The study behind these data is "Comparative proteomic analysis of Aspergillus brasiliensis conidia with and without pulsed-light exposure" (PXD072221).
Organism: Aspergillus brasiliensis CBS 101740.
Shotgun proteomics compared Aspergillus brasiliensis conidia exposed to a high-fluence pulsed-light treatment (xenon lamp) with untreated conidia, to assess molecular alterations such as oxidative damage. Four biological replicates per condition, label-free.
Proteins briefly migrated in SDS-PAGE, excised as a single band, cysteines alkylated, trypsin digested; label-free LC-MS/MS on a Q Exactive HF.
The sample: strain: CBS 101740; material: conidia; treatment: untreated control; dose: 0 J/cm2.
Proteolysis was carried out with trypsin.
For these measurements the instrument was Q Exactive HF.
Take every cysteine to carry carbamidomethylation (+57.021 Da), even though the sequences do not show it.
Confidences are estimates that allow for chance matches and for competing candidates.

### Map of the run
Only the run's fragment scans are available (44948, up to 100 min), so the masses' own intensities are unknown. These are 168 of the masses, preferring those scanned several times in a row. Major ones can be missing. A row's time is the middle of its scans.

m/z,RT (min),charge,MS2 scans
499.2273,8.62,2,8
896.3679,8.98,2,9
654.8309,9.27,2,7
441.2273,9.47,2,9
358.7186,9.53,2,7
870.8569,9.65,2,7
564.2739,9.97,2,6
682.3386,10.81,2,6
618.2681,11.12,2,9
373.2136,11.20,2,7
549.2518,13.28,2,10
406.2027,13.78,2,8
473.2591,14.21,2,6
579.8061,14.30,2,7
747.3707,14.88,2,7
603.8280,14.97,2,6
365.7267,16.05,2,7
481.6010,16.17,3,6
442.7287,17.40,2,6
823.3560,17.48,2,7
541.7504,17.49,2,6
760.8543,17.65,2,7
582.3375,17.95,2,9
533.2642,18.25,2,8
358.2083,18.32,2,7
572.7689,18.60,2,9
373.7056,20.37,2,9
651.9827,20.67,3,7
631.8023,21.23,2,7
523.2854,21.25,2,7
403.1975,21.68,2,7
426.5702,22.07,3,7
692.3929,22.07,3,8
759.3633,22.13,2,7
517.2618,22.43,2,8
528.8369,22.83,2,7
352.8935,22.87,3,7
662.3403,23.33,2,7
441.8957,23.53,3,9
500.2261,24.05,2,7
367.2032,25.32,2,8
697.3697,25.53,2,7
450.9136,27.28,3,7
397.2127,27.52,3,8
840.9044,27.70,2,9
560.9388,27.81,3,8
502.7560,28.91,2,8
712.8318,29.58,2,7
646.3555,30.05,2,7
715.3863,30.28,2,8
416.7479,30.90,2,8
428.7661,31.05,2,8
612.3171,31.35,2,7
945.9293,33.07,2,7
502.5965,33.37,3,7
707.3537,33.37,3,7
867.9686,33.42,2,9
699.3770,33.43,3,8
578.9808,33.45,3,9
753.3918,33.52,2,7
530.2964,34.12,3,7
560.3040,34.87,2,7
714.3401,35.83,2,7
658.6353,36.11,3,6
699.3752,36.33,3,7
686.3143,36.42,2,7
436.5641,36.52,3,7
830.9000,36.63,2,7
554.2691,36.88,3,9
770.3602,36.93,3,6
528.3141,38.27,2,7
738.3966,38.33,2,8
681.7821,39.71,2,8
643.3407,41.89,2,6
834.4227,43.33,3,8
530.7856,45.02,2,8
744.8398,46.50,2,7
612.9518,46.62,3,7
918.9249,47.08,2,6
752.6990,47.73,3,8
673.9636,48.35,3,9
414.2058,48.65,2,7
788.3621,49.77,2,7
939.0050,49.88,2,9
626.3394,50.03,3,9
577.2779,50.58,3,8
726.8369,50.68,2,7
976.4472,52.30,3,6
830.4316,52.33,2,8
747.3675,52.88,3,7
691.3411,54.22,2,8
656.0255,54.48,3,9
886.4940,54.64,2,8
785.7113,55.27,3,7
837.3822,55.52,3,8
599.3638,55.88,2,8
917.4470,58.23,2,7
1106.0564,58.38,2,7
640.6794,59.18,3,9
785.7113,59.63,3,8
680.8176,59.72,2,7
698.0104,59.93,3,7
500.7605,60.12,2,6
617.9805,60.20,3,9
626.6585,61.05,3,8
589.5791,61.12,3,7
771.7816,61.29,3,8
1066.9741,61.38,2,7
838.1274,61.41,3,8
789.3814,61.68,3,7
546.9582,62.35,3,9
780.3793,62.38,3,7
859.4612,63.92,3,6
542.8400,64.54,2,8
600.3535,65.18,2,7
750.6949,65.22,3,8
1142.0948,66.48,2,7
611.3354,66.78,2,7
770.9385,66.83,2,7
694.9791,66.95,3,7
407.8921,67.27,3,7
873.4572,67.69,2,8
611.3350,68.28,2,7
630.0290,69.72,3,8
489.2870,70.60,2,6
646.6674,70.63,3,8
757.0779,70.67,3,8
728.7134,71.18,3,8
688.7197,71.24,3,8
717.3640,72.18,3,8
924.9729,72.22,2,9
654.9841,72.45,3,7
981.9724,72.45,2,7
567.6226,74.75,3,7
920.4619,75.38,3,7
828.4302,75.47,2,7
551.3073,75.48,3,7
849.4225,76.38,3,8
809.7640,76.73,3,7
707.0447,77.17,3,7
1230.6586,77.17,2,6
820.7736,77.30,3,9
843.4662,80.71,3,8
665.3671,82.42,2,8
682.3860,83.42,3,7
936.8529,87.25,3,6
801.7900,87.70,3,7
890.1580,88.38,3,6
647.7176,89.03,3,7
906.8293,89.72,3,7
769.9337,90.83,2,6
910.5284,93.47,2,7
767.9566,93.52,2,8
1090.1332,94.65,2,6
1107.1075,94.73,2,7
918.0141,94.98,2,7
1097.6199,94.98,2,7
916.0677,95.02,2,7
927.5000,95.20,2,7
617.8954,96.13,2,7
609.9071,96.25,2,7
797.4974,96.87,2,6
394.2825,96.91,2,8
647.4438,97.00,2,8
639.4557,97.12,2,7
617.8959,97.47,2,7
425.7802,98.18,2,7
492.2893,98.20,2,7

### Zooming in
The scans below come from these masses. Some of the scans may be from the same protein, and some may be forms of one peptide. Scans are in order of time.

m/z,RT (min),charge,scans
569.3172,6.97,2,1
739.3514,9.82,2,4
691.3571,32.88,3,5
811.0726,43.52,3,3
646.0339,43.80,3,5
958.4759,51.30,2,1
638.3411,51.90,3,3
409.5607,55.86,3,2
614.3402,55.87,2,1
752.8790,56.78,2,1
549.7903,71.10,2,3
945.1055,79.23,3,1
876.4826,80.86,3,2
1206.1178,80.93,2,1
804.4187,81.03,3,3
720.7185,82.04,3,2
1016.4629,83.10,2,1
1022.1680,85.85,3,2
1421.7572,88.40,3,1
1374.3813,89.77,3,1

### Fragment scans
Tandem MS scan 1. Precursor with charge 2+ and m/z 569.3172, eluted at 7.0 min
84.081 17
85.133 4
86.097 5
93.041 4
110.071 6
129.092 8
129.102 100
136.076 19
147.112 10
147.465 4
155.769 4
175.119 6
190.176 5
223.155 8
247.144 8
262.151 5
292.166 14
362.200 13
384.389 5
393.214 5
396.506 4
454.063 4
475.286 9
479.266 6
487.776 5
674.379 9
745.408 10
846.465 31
Top hit: YKTAAQISQK
Confidence: 0.99
Protein: Peptidase M24 domain-containing protein (ASPBRDRAFT_210969, A0A1L9U6A5)
Ion assignments: immonium K-17 (84.08), immonium L/I (86.10), y1-18 (129.10), immonium Y (136.08), y1 (147.11), b2 (292.17), y3 (362.20), b3 (393.21), y4 (475.29), y9-17^2+ (479.27), y9^2+ (487.78), y6 (674.38), y7 (745.41), y8 (846.47)

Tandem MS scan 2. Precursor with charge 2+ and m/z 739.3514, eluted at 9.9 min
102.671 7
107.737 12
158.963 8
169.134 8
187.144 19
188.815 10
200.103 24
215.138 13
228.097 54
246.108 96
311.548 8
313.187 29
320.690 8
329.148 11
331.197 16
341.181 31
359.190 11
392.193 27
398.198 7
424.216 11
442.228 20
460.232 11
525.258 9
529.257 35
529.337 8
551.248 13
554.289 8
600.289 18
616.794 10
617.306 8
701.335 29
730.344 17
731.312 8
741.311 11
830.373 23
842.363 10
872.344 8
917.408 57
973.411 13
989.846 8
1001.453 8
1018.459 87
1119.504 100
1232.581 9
Top hit: SGTLTTSETAHNMK
Confidence: 0.99
Protein: Elongation factor 2 (ASPBRDRAFT_400991, A0A1L9UWY7)
Ion assignments: internal TL-28 (187.14), internal TL (215.14), b3-18 (228.10), b3 (246.11), a4 (331.20), b4-18 (341.18), b4 (359.19), y3 (392.19), b5-18 (442.23), b5 (460.23), y4 (529.26), y10-18^2+ (551.25), y5 (600.29), y11^2+ (616.79), y6 (701.34), prec-18^2+ (730.34), y7 (830.37), y8 (917.41), y9 (1018.46), y10 (1119.50), y11 (1232.58)

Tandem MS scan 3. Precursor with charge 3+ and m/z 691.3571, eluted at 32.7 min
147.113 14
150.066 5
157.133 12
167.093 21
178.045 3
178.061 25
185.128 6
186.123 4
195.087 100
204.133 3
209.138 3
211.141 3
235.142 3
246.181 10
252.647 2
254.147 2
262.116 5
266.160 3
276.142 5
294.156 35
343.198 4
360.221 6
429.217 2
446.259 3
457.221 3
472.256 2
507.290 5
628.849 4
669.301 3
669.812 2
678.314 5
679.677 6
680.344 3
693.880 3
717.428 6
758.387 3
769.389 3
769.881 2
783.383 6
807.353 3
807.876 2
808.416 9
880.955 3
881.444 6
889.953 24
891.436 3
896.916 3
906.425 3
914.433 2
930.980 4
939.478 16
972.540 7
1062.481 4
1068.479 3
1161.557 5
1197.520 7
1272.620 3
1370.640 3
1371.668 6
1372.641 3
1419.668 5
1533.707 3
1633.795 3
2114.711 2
Top hit: GHVYTEEQRPGTPLFNVK
Confidence: 0.99
Protein: Elongation factor 2 (ASPBRDRAFT_400991, A0A1L9UWY7)
Ion assignments: y1 (147.11), a2 (167.09), b2 (195.09), internal PL (211.14), y2 (246.18), y4^2+ (254.15), internal FN (262.12), a3 (266.16), b3-18 (276.14), b3 (294.16), y3-17 (343.20), y3 (360.22), b4 (457.22), internal PLFN (472.26), y4 (507.29), y11^2+ (628.85), b6-18 (669.30), b12-17^2+ (669.81), b12^2+ (678.31), y6 (717.43), b14^2+ (783.38), y14^2+ (808.42), y15-18^2+ (880.96), y15-17^2+ (881.44), y15^2+ (889.95), y16-17^2+ (930.98), y16^2+ (939.48), y9 (972.54)

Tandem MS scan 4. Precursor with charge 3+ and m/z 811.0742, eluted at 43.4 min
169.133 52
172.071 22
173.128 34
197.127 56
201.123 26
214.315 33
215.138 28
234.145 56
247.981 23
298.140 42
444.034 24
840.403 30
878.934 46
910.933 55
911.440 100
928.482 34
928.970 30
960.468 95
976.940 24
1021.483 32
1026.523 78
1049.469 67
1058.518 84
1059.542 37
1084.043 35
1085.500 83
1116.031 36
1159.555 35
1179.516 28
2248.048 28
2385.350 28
Top hit: ISDPVVSYRETVSGTSSM[+15.9949]TALSK
Confidence: 0.90
Protein: Elongation factor 2 (ASPBRDRAFT_400991, A0A1L9UWY7)
Ion assignments: internal PV-28 (169.13), a2 (173.13), internal PV (197.13), b2 (201.12), y2 (234.15), b3-18 (298.14), y8 (840.40), y17-64^2+ (878.93), y17^2+ (910.93), y17^2+ iso1 (911.44), y18^2+ (960.47), y20-64^2+ (1026.52), y20^2+ (1058.52), y21-64^2+ (1084.04), y11 (1085.50), y21^2+ (1116.03), y22^2+ (1159.56)

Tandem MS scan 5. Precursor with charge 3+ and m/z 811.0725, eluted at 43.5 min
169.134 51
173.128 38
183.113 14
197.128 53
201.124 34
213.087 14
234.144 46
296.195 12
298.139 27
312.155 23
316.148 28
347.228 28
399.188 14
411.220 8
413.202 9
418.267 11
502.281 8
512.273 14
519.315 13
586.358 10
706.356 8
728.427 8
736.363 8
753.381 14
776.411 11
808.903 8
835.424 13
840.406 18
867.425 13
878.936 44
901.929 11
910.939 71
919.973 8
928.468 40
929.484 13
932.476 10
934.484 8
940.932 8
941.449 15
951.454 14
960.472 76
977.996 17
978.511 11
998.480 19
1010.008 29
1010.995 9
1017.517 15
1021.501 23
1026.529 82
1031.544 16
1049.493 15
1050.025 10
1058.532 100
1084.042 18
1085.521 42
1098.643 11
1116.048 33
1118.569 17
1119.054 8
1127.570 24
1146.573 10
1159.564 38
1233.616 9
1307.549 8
Same precursor as scan 4 and at about the same time. The peaks in common include that scan's y2, y8, y11, y17^2+, y18^2+, y20^2+, y21^2+ and y22^2+.
Top hit: ISDPVVSYRETVSGTSSM[+15.9949]TALSK
Confidence: 0.99
Protein: Elongation factor 2 (ASPBRDRAFT_400991, A0A1L9UWY7)
Ion assignments: internal PV-28 (169.13), a2 (173.13), b2-18 (183.11), internal PV (197.13), b2 (201.12), internal DP (213.09), y2 (234.14), internal PVV (296.20), b3-18 (298.14), internal DPV (312.16), b3 (316.15), y3 (347.23), internal SDPV (399.19), internal DPVV (411.22), b4 (413.20), y4 (418.27), y5-17 (502.28), b5 (512.27), y5 (519.32), y7-17 (736.36), y7 (753.38), y8-64 (776.41), y16-64^2+ (835.42), y8 (840.41), y16^2+ (867.43), y17-64^2+ (878.94), y17-18^2+ (901.93), y17^2+ (910.94), y18-64^2+ (928.47), y10-64 (934.48), y9 (941.45), y18-18^2+ (951.45), y18^2+ (960.47), y10 (998.48), y19^2+ (1010.01), y20-64^2+ (1026.53), y20-17^2+ (1050.03), y20^2+ (1058.53), y21-64^2+ (1084.04), y11 (1085.52), y21^2+ (1116.05), y22-64^2+ (1127.57), b10 (1146.57), y22^2+ (1159.56)

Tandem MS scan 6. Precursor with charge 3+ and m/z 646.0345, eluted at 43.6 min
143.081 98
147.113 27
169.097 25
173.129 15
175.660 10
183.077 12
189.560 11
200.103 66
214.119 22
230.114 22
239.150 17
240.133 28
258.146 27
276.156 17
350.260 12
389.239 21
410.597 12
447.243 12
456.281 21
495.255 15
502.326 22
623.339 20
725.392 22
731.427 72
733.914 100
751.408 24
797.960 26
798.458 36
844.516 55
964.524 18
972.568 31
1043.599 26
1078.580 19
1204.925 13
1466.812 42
Top hit: AAAQKPPTQAQITQLIEK
Confidence: 0.99
Protein: Peptidase M24 domain-containing protein (ASPBRDRAFT_210969, A0A1L9U6A5)
Ion assignments: b2 (143.08), y1 (147.11), internal AQ (200.10), b3 (214.12), internal TQ (230.11), y2-18 (258.15), y2 (276.16), y3 (389.24), b9^2+ (447.24), internal ITQL (456.28), internal PPTQA (495.26), y4 (502.33), y13-17^2+ (725.39), y6 (731.43), y13^2+ (733.91), y14^2+ (797.96), y14^2+ iso1 (798.46), y7 (844.52), b10 (964.52), y8 (972.57), y9 (1043.60), y13 (1466.81)

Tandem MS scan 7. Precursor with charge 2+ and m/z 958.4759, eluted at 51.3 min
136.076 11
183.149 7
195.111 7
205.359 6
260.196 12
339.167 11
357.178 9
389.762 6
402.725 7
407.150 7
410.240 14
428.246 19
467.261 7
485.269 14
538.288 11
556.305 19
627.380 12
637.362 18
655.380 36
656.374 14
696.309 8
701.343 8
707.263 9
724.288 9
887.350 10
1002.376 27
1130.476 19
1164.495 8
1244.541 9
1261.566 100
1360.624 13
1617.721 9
Top hit: GLKEQVPGYENYYDKL
Confidence: 0.90
Protein: Elongation factor 2 (ASPBRDRAFT_400991, A0A1L9UWY7)
Ion assignments: immonium Y (136.08), y2 (260.20), internal EQV-18 (339.17), internal EQV (357.18), b4-18 (410.24), b4 (428.25), internal KEQV (485.27), y4 (538.29), b5 (556.31), a6 (627.38), b6-18 (637.36), b6 (655.38), y5 (701.34), internal PGYENY (724.29), y9 (1164.50), y10-17 (1244.54), y10 (1261.57), y11 (1360.62), y13 (1617.72)

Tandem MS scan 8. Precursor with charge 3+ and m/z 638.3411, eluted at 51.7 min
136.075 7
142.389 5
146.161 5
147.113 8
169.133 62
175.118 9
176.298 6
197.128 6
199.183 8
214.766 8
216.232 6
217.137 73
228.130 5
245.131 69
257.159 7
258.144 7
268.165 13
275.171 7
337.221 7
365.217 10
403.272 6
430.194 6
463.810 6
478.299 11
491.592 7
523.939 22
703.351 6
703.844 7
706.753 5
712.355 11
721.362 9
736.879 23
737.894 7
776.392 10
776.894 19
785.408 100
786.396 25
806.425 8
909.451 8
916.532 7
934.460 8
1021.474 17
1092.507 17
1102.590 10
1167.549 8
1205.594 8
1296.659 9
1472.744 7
Top hit: LMVPPGLLASGTDEEKQK
Confidence: 0.99
Protein: Peptidase M24 domain-containing protein (ASPBRDRAFT_210969, A0A1L9U6A5)
Ion assignments: y1 (147.11), internal VP-28 (169.13), internal VP (197.13), a2 (217.14), b2 (245.13), y2-18 (257.16), y2-17 (258.14), internal PGL (268.17), y2 (275.17), internal PPGL (365.22), y3 (403.27), internal PPGLL (478.30), y15^3+ (523.94), y14^2+ (736.88), y6 (776.39), y15-17^2+ (776.89), y15^2+ (785.41), y8 (934.46), y9 (1021.47), y10 (1092.51), y11 (1205.59), y14 (1472.74)

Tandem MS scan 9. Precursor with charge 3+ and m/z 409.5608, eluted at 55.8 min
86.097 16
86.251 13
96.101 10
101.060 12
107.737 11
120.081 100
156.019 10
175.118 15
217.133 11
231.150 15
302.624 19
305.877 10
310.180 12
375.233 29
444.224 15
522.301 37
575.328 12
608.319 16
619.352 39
Top hit: KFGQFPFSLR
Confidence: 0.90
Protein: Peptidase M24 domain-containing protein (ASPBRDRAFT_210969, A0A1L9U6A5)
Ion assignments: immonium L/I (86.10), immonium F (120.08), y1 (175.12), y5^2+ (310.18), y3 (375.23), b4-17 (444.22), y4 (522.30), b5 (608.32), y5 (619.35)

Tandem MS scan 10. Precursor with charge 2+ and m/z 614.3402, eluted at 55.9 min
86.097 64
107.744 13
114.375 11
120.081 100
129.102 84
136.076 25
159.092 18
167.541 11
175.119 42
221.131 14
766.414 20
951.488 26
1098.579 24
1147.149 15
Top hit: KFGQFPFSLR at M+1
Confidence: 0.90
Protein: Peptidase M24 domain-containing protein (ASPBRDRAFT_210969, A0A1L9U6A5)
Ion assignments: immonium L/I (86.10), immonium F (120.08), y1 (175.12), y6 (766.41), y8 (951.49), y9 (1098.58)

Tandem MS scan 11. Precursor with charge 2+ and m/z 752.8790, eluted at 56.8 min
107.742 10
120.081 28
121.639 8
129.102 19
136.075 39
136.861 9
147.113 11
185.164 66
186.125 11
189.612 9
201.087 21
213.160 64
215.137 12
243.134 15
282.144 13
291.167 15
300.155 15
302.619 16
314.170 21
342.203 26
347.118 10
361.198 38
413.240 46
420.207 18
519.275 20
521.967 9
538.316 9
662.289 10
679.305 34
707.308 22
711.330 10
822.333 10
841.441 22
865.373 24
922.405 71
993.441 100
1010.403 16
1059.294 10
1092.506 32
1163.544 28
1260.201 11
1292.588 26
Top hit: VLEAVAGWCVEGSK
Confidence: 0.99
Protein: Peptidase M24 domain-containing protein (ASPBRDRAFT_210969, A0A1L9U6A5)
Ion assignments: y1-18 (129.10), y1 (147.11), a2 (185.16), internal EA (201.09), b2 (213.16), internal LE-28 (215.14), internal LE (243.13), internal EAV-18 (282.14), y3 (291.17), internal EAV (300.16), internal LEA (314.17), b3 (342.20), internal WC (347.12), b4 (413.24), y4 (420.21), y5 (519.28), y6-17 (662.29), y6 (679.31), y7 (865.37), y8 (922.41), y9 (993.44), y10 (1092.51), y11 (1163.54), y12 (1292.59)

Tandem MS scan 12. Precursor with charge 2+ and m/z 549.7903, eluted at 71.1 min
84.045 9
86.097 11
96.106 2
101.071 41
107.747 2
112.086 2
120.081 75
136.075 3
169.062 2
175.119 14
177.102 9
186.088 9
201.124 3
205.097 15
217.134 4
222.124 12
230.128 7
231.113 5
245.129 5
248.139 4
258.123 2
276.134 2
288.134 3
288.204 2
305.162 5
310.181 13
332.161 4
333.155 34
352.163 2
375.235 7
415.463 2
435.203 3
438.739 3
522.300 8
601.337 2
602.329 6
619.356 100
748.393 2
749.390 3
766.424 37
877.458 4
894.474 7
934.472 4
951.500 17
Compared with scan 9, the neutral mass is about 128.09 Da lighter. Recurring here: scan 9's y1, y3, y4, y5 and y5^2+.
Top hit: FGQFPFSLR
Confidence: 0.99
Protein: Peptidase M24 domain-containing protein (ASPBRDRAFT_210969, A0A1L9U6A5)
Ion assignments: immonium Q-17 (84.05), immonium L/I (86.10), immonium Q (101.07), immonium R-17 (112.09), immonium F (120.08), y1 (175.12), a2 (177.10), internal GQ (186.09), internal SL (201.12), b2 (205.10), internal FP-28 (217.13), internal FP (245.13), internal QF-28 (248.14), internal QF (276.13), y2 (288.20), a3 (305.16), y5^2+ (310.18), internal PFS (332.16), b3 (333.16), y3 (375.24), y7-18^2+ (438.74), y4 (522.30), y5-17 (602.33), y5 (619.36), y6-17 (749.39), y6 (766.42), y7-17 (877.46), y7 (894.47), y8-17 (934.47), y8 (951.50)

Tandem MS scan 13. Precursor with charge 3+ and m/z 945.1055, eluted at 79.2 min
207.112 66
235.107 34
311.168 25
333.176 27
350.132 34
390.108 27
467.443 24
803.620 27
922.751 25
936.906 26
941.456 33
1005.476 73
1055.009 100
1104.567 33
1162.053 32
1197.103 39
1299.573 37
Top hit: AYDCNVVENTTSWLFGRNEIEGEK at M+2
Confidence: 0.55
Other candidates: AYDCN[+0.9840]VVENTTSWLFGRNEIEGEK at M+1 0.30
A deamidated peptide is hard to tell from a heavier isotope of the unmodified one.
Protein: Peptidase M24 domain-containing protein (ASPBRDRAFT_210969, A0A1L9U6A5)
Ion assignments (top candidate): a2 (207.11), b2 (235.11), y3 (333.18), b3 (350.13), internal DCN (390.11), y17^2+ (1005.48), y18^2+ (1055.01)

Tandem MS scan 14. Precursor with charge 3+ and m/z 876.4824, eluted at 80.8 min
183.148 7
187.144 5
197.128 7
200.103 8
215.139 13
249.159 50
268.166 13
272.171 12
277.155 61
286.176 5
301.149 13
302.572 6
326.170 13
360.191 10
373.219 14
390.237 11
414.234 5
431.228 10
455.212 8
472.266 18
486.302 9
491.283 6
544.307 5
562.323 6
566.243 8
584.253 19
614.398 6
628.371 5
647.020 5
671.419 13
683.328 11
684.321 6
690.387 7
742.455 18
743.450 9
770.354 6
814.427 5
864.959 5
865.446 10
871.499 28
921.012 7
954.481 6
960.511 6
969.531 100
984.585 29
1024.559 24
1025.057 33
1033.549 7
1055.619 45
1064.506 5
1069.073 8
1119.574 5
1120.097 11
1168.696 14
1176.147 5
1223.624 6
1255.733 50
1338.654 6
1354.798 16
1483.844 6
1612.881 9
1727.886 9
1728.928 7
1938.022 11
Top hit: LYLTAQPLDEEVSLAIEAGKITPR
Confidence: 0.99
Protein: Elongation factor 2 (ASPBRDRAFT_400991, A0A1L9UWY7)
Ion assignments: internal LT-28 (187.14), internal LT-18 (197.13), internal AQ (200.10), internal LT (215.14), a2 (249.16), internal LTA-18 (268.17), y2 (272.17), b2 (277.16), internal LTA (286.18), internal TAQ (301.15), internal PLD (326.17), y3 (373.22), b3 (390.24), internal LTAQ (414.23), internal PLDE (455.21), y4 (486.30), b4 (491.28), b5-18 (544.31), b5 (562.32), internal PLDEE (584.25), y5 (614.40), y12^2+ (628.37), y6 (671.42), internal PLDEEV (683.33), b6 (690.39), y7 (742.46), y8 (871.50), y17^2+ (921.01), y18-18^2+ (960.51), y18^2+ (969.53), y9 (984.59), y19-18^2+ (1024.56), y19-17^2+ (1025.06), y19^2+ (1033.55), y10 (1055.62), y20^2+ (1069.07), y11 (1168.70), y22^2+ (1176.15), y12 (1255.73), y13 (1354.80), y14 (1483.84), y15 (1612.88), y16 (1727.89), y18 (1938.02)

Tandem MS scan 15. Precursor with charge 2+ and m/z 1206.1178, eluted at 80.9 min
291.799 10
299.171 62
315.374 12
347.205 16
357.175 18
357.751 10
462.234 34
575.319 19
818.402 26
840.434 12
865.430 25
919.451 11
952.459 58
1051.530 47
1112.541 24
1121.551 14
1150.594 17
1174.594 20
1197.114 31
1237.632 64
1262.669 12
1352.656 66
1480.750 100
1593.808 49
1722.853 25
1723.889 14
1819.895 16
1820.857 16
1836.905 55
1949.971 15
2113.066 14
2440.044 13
Top hit: AVQYLNEIKDSVVSGFQWATR
Confidence: 0.99
Protein: Elongation factor 2 (ASPBRDRAFT_400991, A0A1L9UWY7)
Ion assignments: b3 (299.17), y3 (347.21), internal LNE (357.18), b4 (462.23), b5 (575.32), b7 (818.40), y7 (865.43), y8 (952.46), y9 (1051.53), y19-17^2+ (1112.54), y10 (1150.59), b10 (1174.59), prec-18^2+ (1197.11), y11 (1237.63), y12 (1352.66), y13 (1480.75), y14 (1593.81), y15 (1722.85), y16-17 (1819.90), y16 (1836.91), y17 (1949.97), y18 (2113.07)

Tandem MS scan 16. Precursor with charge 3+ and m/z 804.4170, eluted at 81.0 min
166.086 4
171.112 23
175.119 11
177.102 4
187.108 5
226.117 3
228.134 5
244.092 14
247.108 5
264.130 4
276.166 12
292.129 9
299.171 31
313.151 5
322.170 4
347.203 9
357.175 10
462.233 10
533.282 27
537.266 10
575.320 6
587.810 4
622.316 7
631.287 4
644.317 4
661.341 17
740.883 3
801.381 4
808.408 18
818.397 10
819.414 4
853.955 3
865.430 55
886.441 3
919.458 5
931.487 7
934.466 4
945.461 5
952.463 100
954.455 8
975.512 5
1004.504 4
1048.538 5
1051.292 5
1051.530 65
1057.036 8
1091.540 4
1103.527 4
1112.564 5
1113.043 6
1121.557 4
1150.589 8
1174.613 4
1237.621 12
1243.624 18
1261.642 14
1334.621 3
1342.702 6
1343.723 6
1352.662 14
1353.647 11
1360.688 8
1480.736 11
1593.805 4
The same neutral mass as scan 15, at another charge and at about the same time. The peaks in common include scan 15's y3, y7, y8, y9, y10, y11, y12 and y13.
Top hit: AVQYLNEIKDSVVSGFQWATR
Confidence: 0.99
Protein: Elongation factor 2 (ASPBRDRAFT_400991, A0A1L9UWY7)
Ion assignments: b2 (171.11), y1 (175.12), internal SV (187.11), internal VQ (228.13), internal NE (244.09), y2 (276.17), internal QY (292.13), b3 (299.17), y5-18^2+ (322.17), y3 (347.20), internal LNE (357.18), b4 (462.23), y4 (533.28), b5 (575.32), b10^2+ (587.81), b11-18^2+ (622.32), y5-17 (644.32), y5 (661.34), y13^2+ (740.88), b7-17 (801.38), y6 (808.41), b7 (818.40), y7 (865.43), b8 (931.49), y8 (952.46), y17^2+ (975.51), y9 (1051.53), y18^2+ (1057.04), y19-17^2+ (1112.56), y10 (1150.59), b10 (1174.61), y11 (1237.62), b11-18 (1243.62), b11 (1261.64), b12-18 (1342.70), y12 (1352.66), y13 (1480.74)

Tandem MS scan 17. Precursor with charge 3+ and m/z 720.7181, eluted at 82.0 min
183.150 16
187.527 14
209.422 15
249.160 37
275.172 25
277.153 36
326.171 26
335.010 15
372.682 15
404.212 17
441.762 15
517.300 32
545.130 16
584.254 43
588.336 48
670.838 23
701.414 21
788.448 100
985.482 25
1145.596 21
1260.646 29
Compared with scan 14, the neutral mass is about 467.29 Da lighter. Shared peaks include scan 14's b2. Shifted by that mass: scan 14's y8 to 404.21 (y4 here), y9 to 517.30 (y5 here), y10 to 588.34 (y6 here), y11 to 701.41 (y7 here), y12 to 788.45 (y8 here).
Top hit: LYLTAQPLDEEVSLAIEAGK
Confidence: 0.90
Protein: Elongation factor 2 (ASPBRDRAFT_400991, A0A1L9UWY7)
Ion assignments: a2 (249.16), y3 (275.17), b2 (277.15), internal PLD (326.17), y4 (404.21), y5 (517.30), internal PLDEE (584.25), y6 (588.34), y7 (701.41), y8 (788.45), y11 (1145.60), y12 (1260.65)

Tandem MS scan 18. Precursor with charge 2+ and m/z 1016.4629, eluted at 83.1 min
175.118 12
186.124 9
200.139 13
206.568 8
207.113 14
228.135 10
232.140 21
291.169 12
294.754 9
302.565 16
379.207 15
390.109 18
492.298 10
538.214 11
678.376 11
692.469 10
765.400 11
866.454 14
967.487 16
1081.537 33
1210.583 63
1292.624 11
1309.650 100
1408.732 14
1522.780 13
Top hit: AYDCNVVENTTSWLFGR
Confidence: 0.99
Protein: Peptidase M24 domain-containing protein (ASPBRDRAFT_210969, A0A1L9U6A5)
Ion assignments: y1 (175.12), a2 (207.11), y2 (232.14), y3 (379.21), internal DCN (390.11), y4 (492.30), y5 (678.38), y6 (765.40), y7 (866.45), y8 (967.49), y9 (1081.54), y10 (1210.58), y11-17 (1292.62), y11 (1309.65), y12 (1408.73), y13 (1522.78)

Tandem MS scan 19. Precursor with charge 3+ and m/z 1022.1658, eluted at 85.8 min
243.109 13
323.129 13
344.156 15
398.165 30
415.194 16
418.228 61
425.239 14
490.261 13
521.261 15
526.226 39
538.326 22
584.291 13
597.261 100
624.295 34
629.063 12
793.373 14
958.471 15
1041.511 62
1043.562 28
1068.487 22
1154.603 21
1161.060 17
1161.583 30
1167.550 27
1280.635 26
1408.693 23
Top hit: [-17.0265]-QATGGQAFPQSVFDHWAVLPGGSPLDPSSK
Confidence: 0.60
Other candidates: none of these 0.40
Protein: Elongation factor 2 (ASPBRDRAFT_400991, A0A1L9UWY7), if the peptide is right
Ion assignments: internal GGQ (243.11), b4-18 (323.13), internal TGGQ (344.16), b5 (398.17), y4 (418.23), y11^2+ (521.26), b6 (526.23), b7 (597.26), y11 (1041.51), y12 (1154.60), y22^2+ (1161.06)

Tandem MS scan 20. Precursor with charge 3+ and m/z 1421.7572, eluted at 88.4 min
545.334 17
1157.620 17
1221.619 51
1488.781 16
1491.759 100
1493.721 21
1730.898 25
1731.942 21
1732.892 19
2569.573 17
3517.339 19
Top hit: RVLYAATM[+15.9949]LADPGILEPIFNVEIQVPEQAMGGIYGVLTR at M+2
Confidence: 0.55
Other candidates: none of these 0.45
Protein: Elongation factor 2 (ASPBRDRAFT_400991, A0A1L9UWY7), if the peptide is right
Ion assignments: y5 (545.33), b11-64 (1157.62), b11 (1221.62), b14 (1488.78), y14 (1491.76), b16 (1730.90)

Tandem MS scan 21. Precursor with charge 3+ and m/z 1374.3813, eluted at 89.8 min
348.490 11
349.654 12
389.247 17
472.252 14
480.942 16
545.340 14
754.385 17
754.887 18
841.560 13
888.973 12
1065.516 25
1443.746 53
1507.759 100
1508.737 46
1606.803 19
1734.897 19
Top hit: VLYAATM[+15.9949]LADPGILEPIFNVEIQVPEQAM[+15.9949]GGIYGVLTR
Confidence: 0.60
Other candidates: none of these 0.40
Protein: Elongation factor 2 (ASPBRDRAFT_400991, A0A1L9UWY7), if the peptide is right
Ion assignments: y3 (389.25), internal PIFN (472.25), y5 (545.34), y14^2+ (754.39), y14^2+ iso1 (754.89), b10 (1065.52), y14 (1507.76), y15 (1606.80), y16 (1734.90)

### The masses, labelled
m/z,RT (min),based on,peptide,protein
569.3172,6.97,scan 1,YKTAAQISQK,Peptidase M24 domain-containing protein (A0A1L9U6A5)
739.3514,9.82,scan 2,SGTLTTSETAHNMK,Elongation factor 2 (A0A1L9UWY7)
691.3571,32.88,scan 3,GHVYTEEQRPGTPLFNVK,Elongation factor 2 (A0A1L9UWY7)
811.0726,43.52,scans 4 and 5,ISDPVVSYRETVSGTSSM[+15.9949]TALSK,Elongation factor 2 (A0A1L9UWY7)
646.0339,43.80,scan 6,AAAQKPPTQAQITQLIEK,Peptidase M24 domain-containing protein (A0A1L9U6A5)
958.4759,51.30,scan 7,GLKEQVPGYENYYDKL,Elongation factor 2 (A0A1L9UWY7)
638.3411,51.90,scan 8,LMVPPGLLASGTDEEKQK,Peptidase M24 domain-containing protein (A0A1L9U6A5)
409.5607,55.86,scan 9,KFGQFPFSLR,Peptidase M24 domain-containing protein (A0A1L9U6A5)
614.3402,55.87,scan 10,KFGQFPFSLR at M+1,Peptidase M24 domain-containing protein (A0A1L9U6A5)
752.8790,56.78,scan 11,VLEAVAGWCVEGSK,Peptidase M24 domain-containing protein (A0A1L9U6A5)
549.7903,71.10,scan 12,FGQFPFSLR,Peptidase M24 domain-containing protein (A0A1L9U6A5)
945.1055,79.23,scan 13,AYDCNVVENTTSWLFGRNEIEGEK at M+2 (uncertain),Peptidase M24 domain-containing protein (A0A1L9U6A5)
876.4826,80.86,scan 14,LYLTAQPLDEEVSLAIEAGKITPR,Elongation factor 2 (A0A1L9UWY7)
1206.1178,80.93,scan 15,AVQYLNEIKDSVVSGFQWATR,Elongation factor 2 (A0A1L9UWY7)
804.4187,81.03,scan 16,AVQYLNEIKDSVVSGFQWATR,Elongation factor 2 (A0A1L9UWY7)
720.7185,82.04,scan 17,LYLTAQPLDEEVSLAIEAGK,Elongation factor 2 (A0A1L9UWY7)
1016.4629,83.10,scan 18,AYDCNVVENTTSWLFGR,Peptidase M24 domain-containing protein (A0A1L9U6A5)
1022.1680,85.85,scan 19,[-17.0265]-QATGGQAFPQSVFDHWAVLPGGSPLDPSSK (uncertain),"Elongation factor 2 (A0A1L9UWY7), if the peptide is right"
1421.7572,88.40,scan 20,RVLYAATM[+15.9949]LADPGILEPIFNVEIQVPEQAMGGIYGVLTR at M+2 (uncertain),"Elongation factor 2 (A0A1L9UWY7), if the peptide is right"
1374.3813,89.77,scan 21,VLYAATM[+15.9949]LADPGILEPIFNVEIQVPEQAM[+15.9949]GGIYGVLTR (uncertain),"Elongation factor 2 (A0A1L9UWY7), if the peptide is right"

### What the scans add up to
- Scans 1, 6, 8, 9, 10, 11, 12, 13 and 18: 8 peptides of Peptidase M24 domain-containing protein (ASPBRDRAFT_210969, A0A1L9U6A5). These scans cover residues 22-45, 161-196, 200-223 and 292-301 of its 406 residues.
- Scans 2, 3, 4, 5, 7, 14, 15, 16 and 17: 7 peptides of Elongation factor 2 (ASPBRDRAFT_400991, A0A1L9UWY7). These scans cover residues 455-468, 545-567, 575-598, 641-661, 741-758 and 817-832 of its 832 residues. Scans 19, 20 and 21 may belong here too.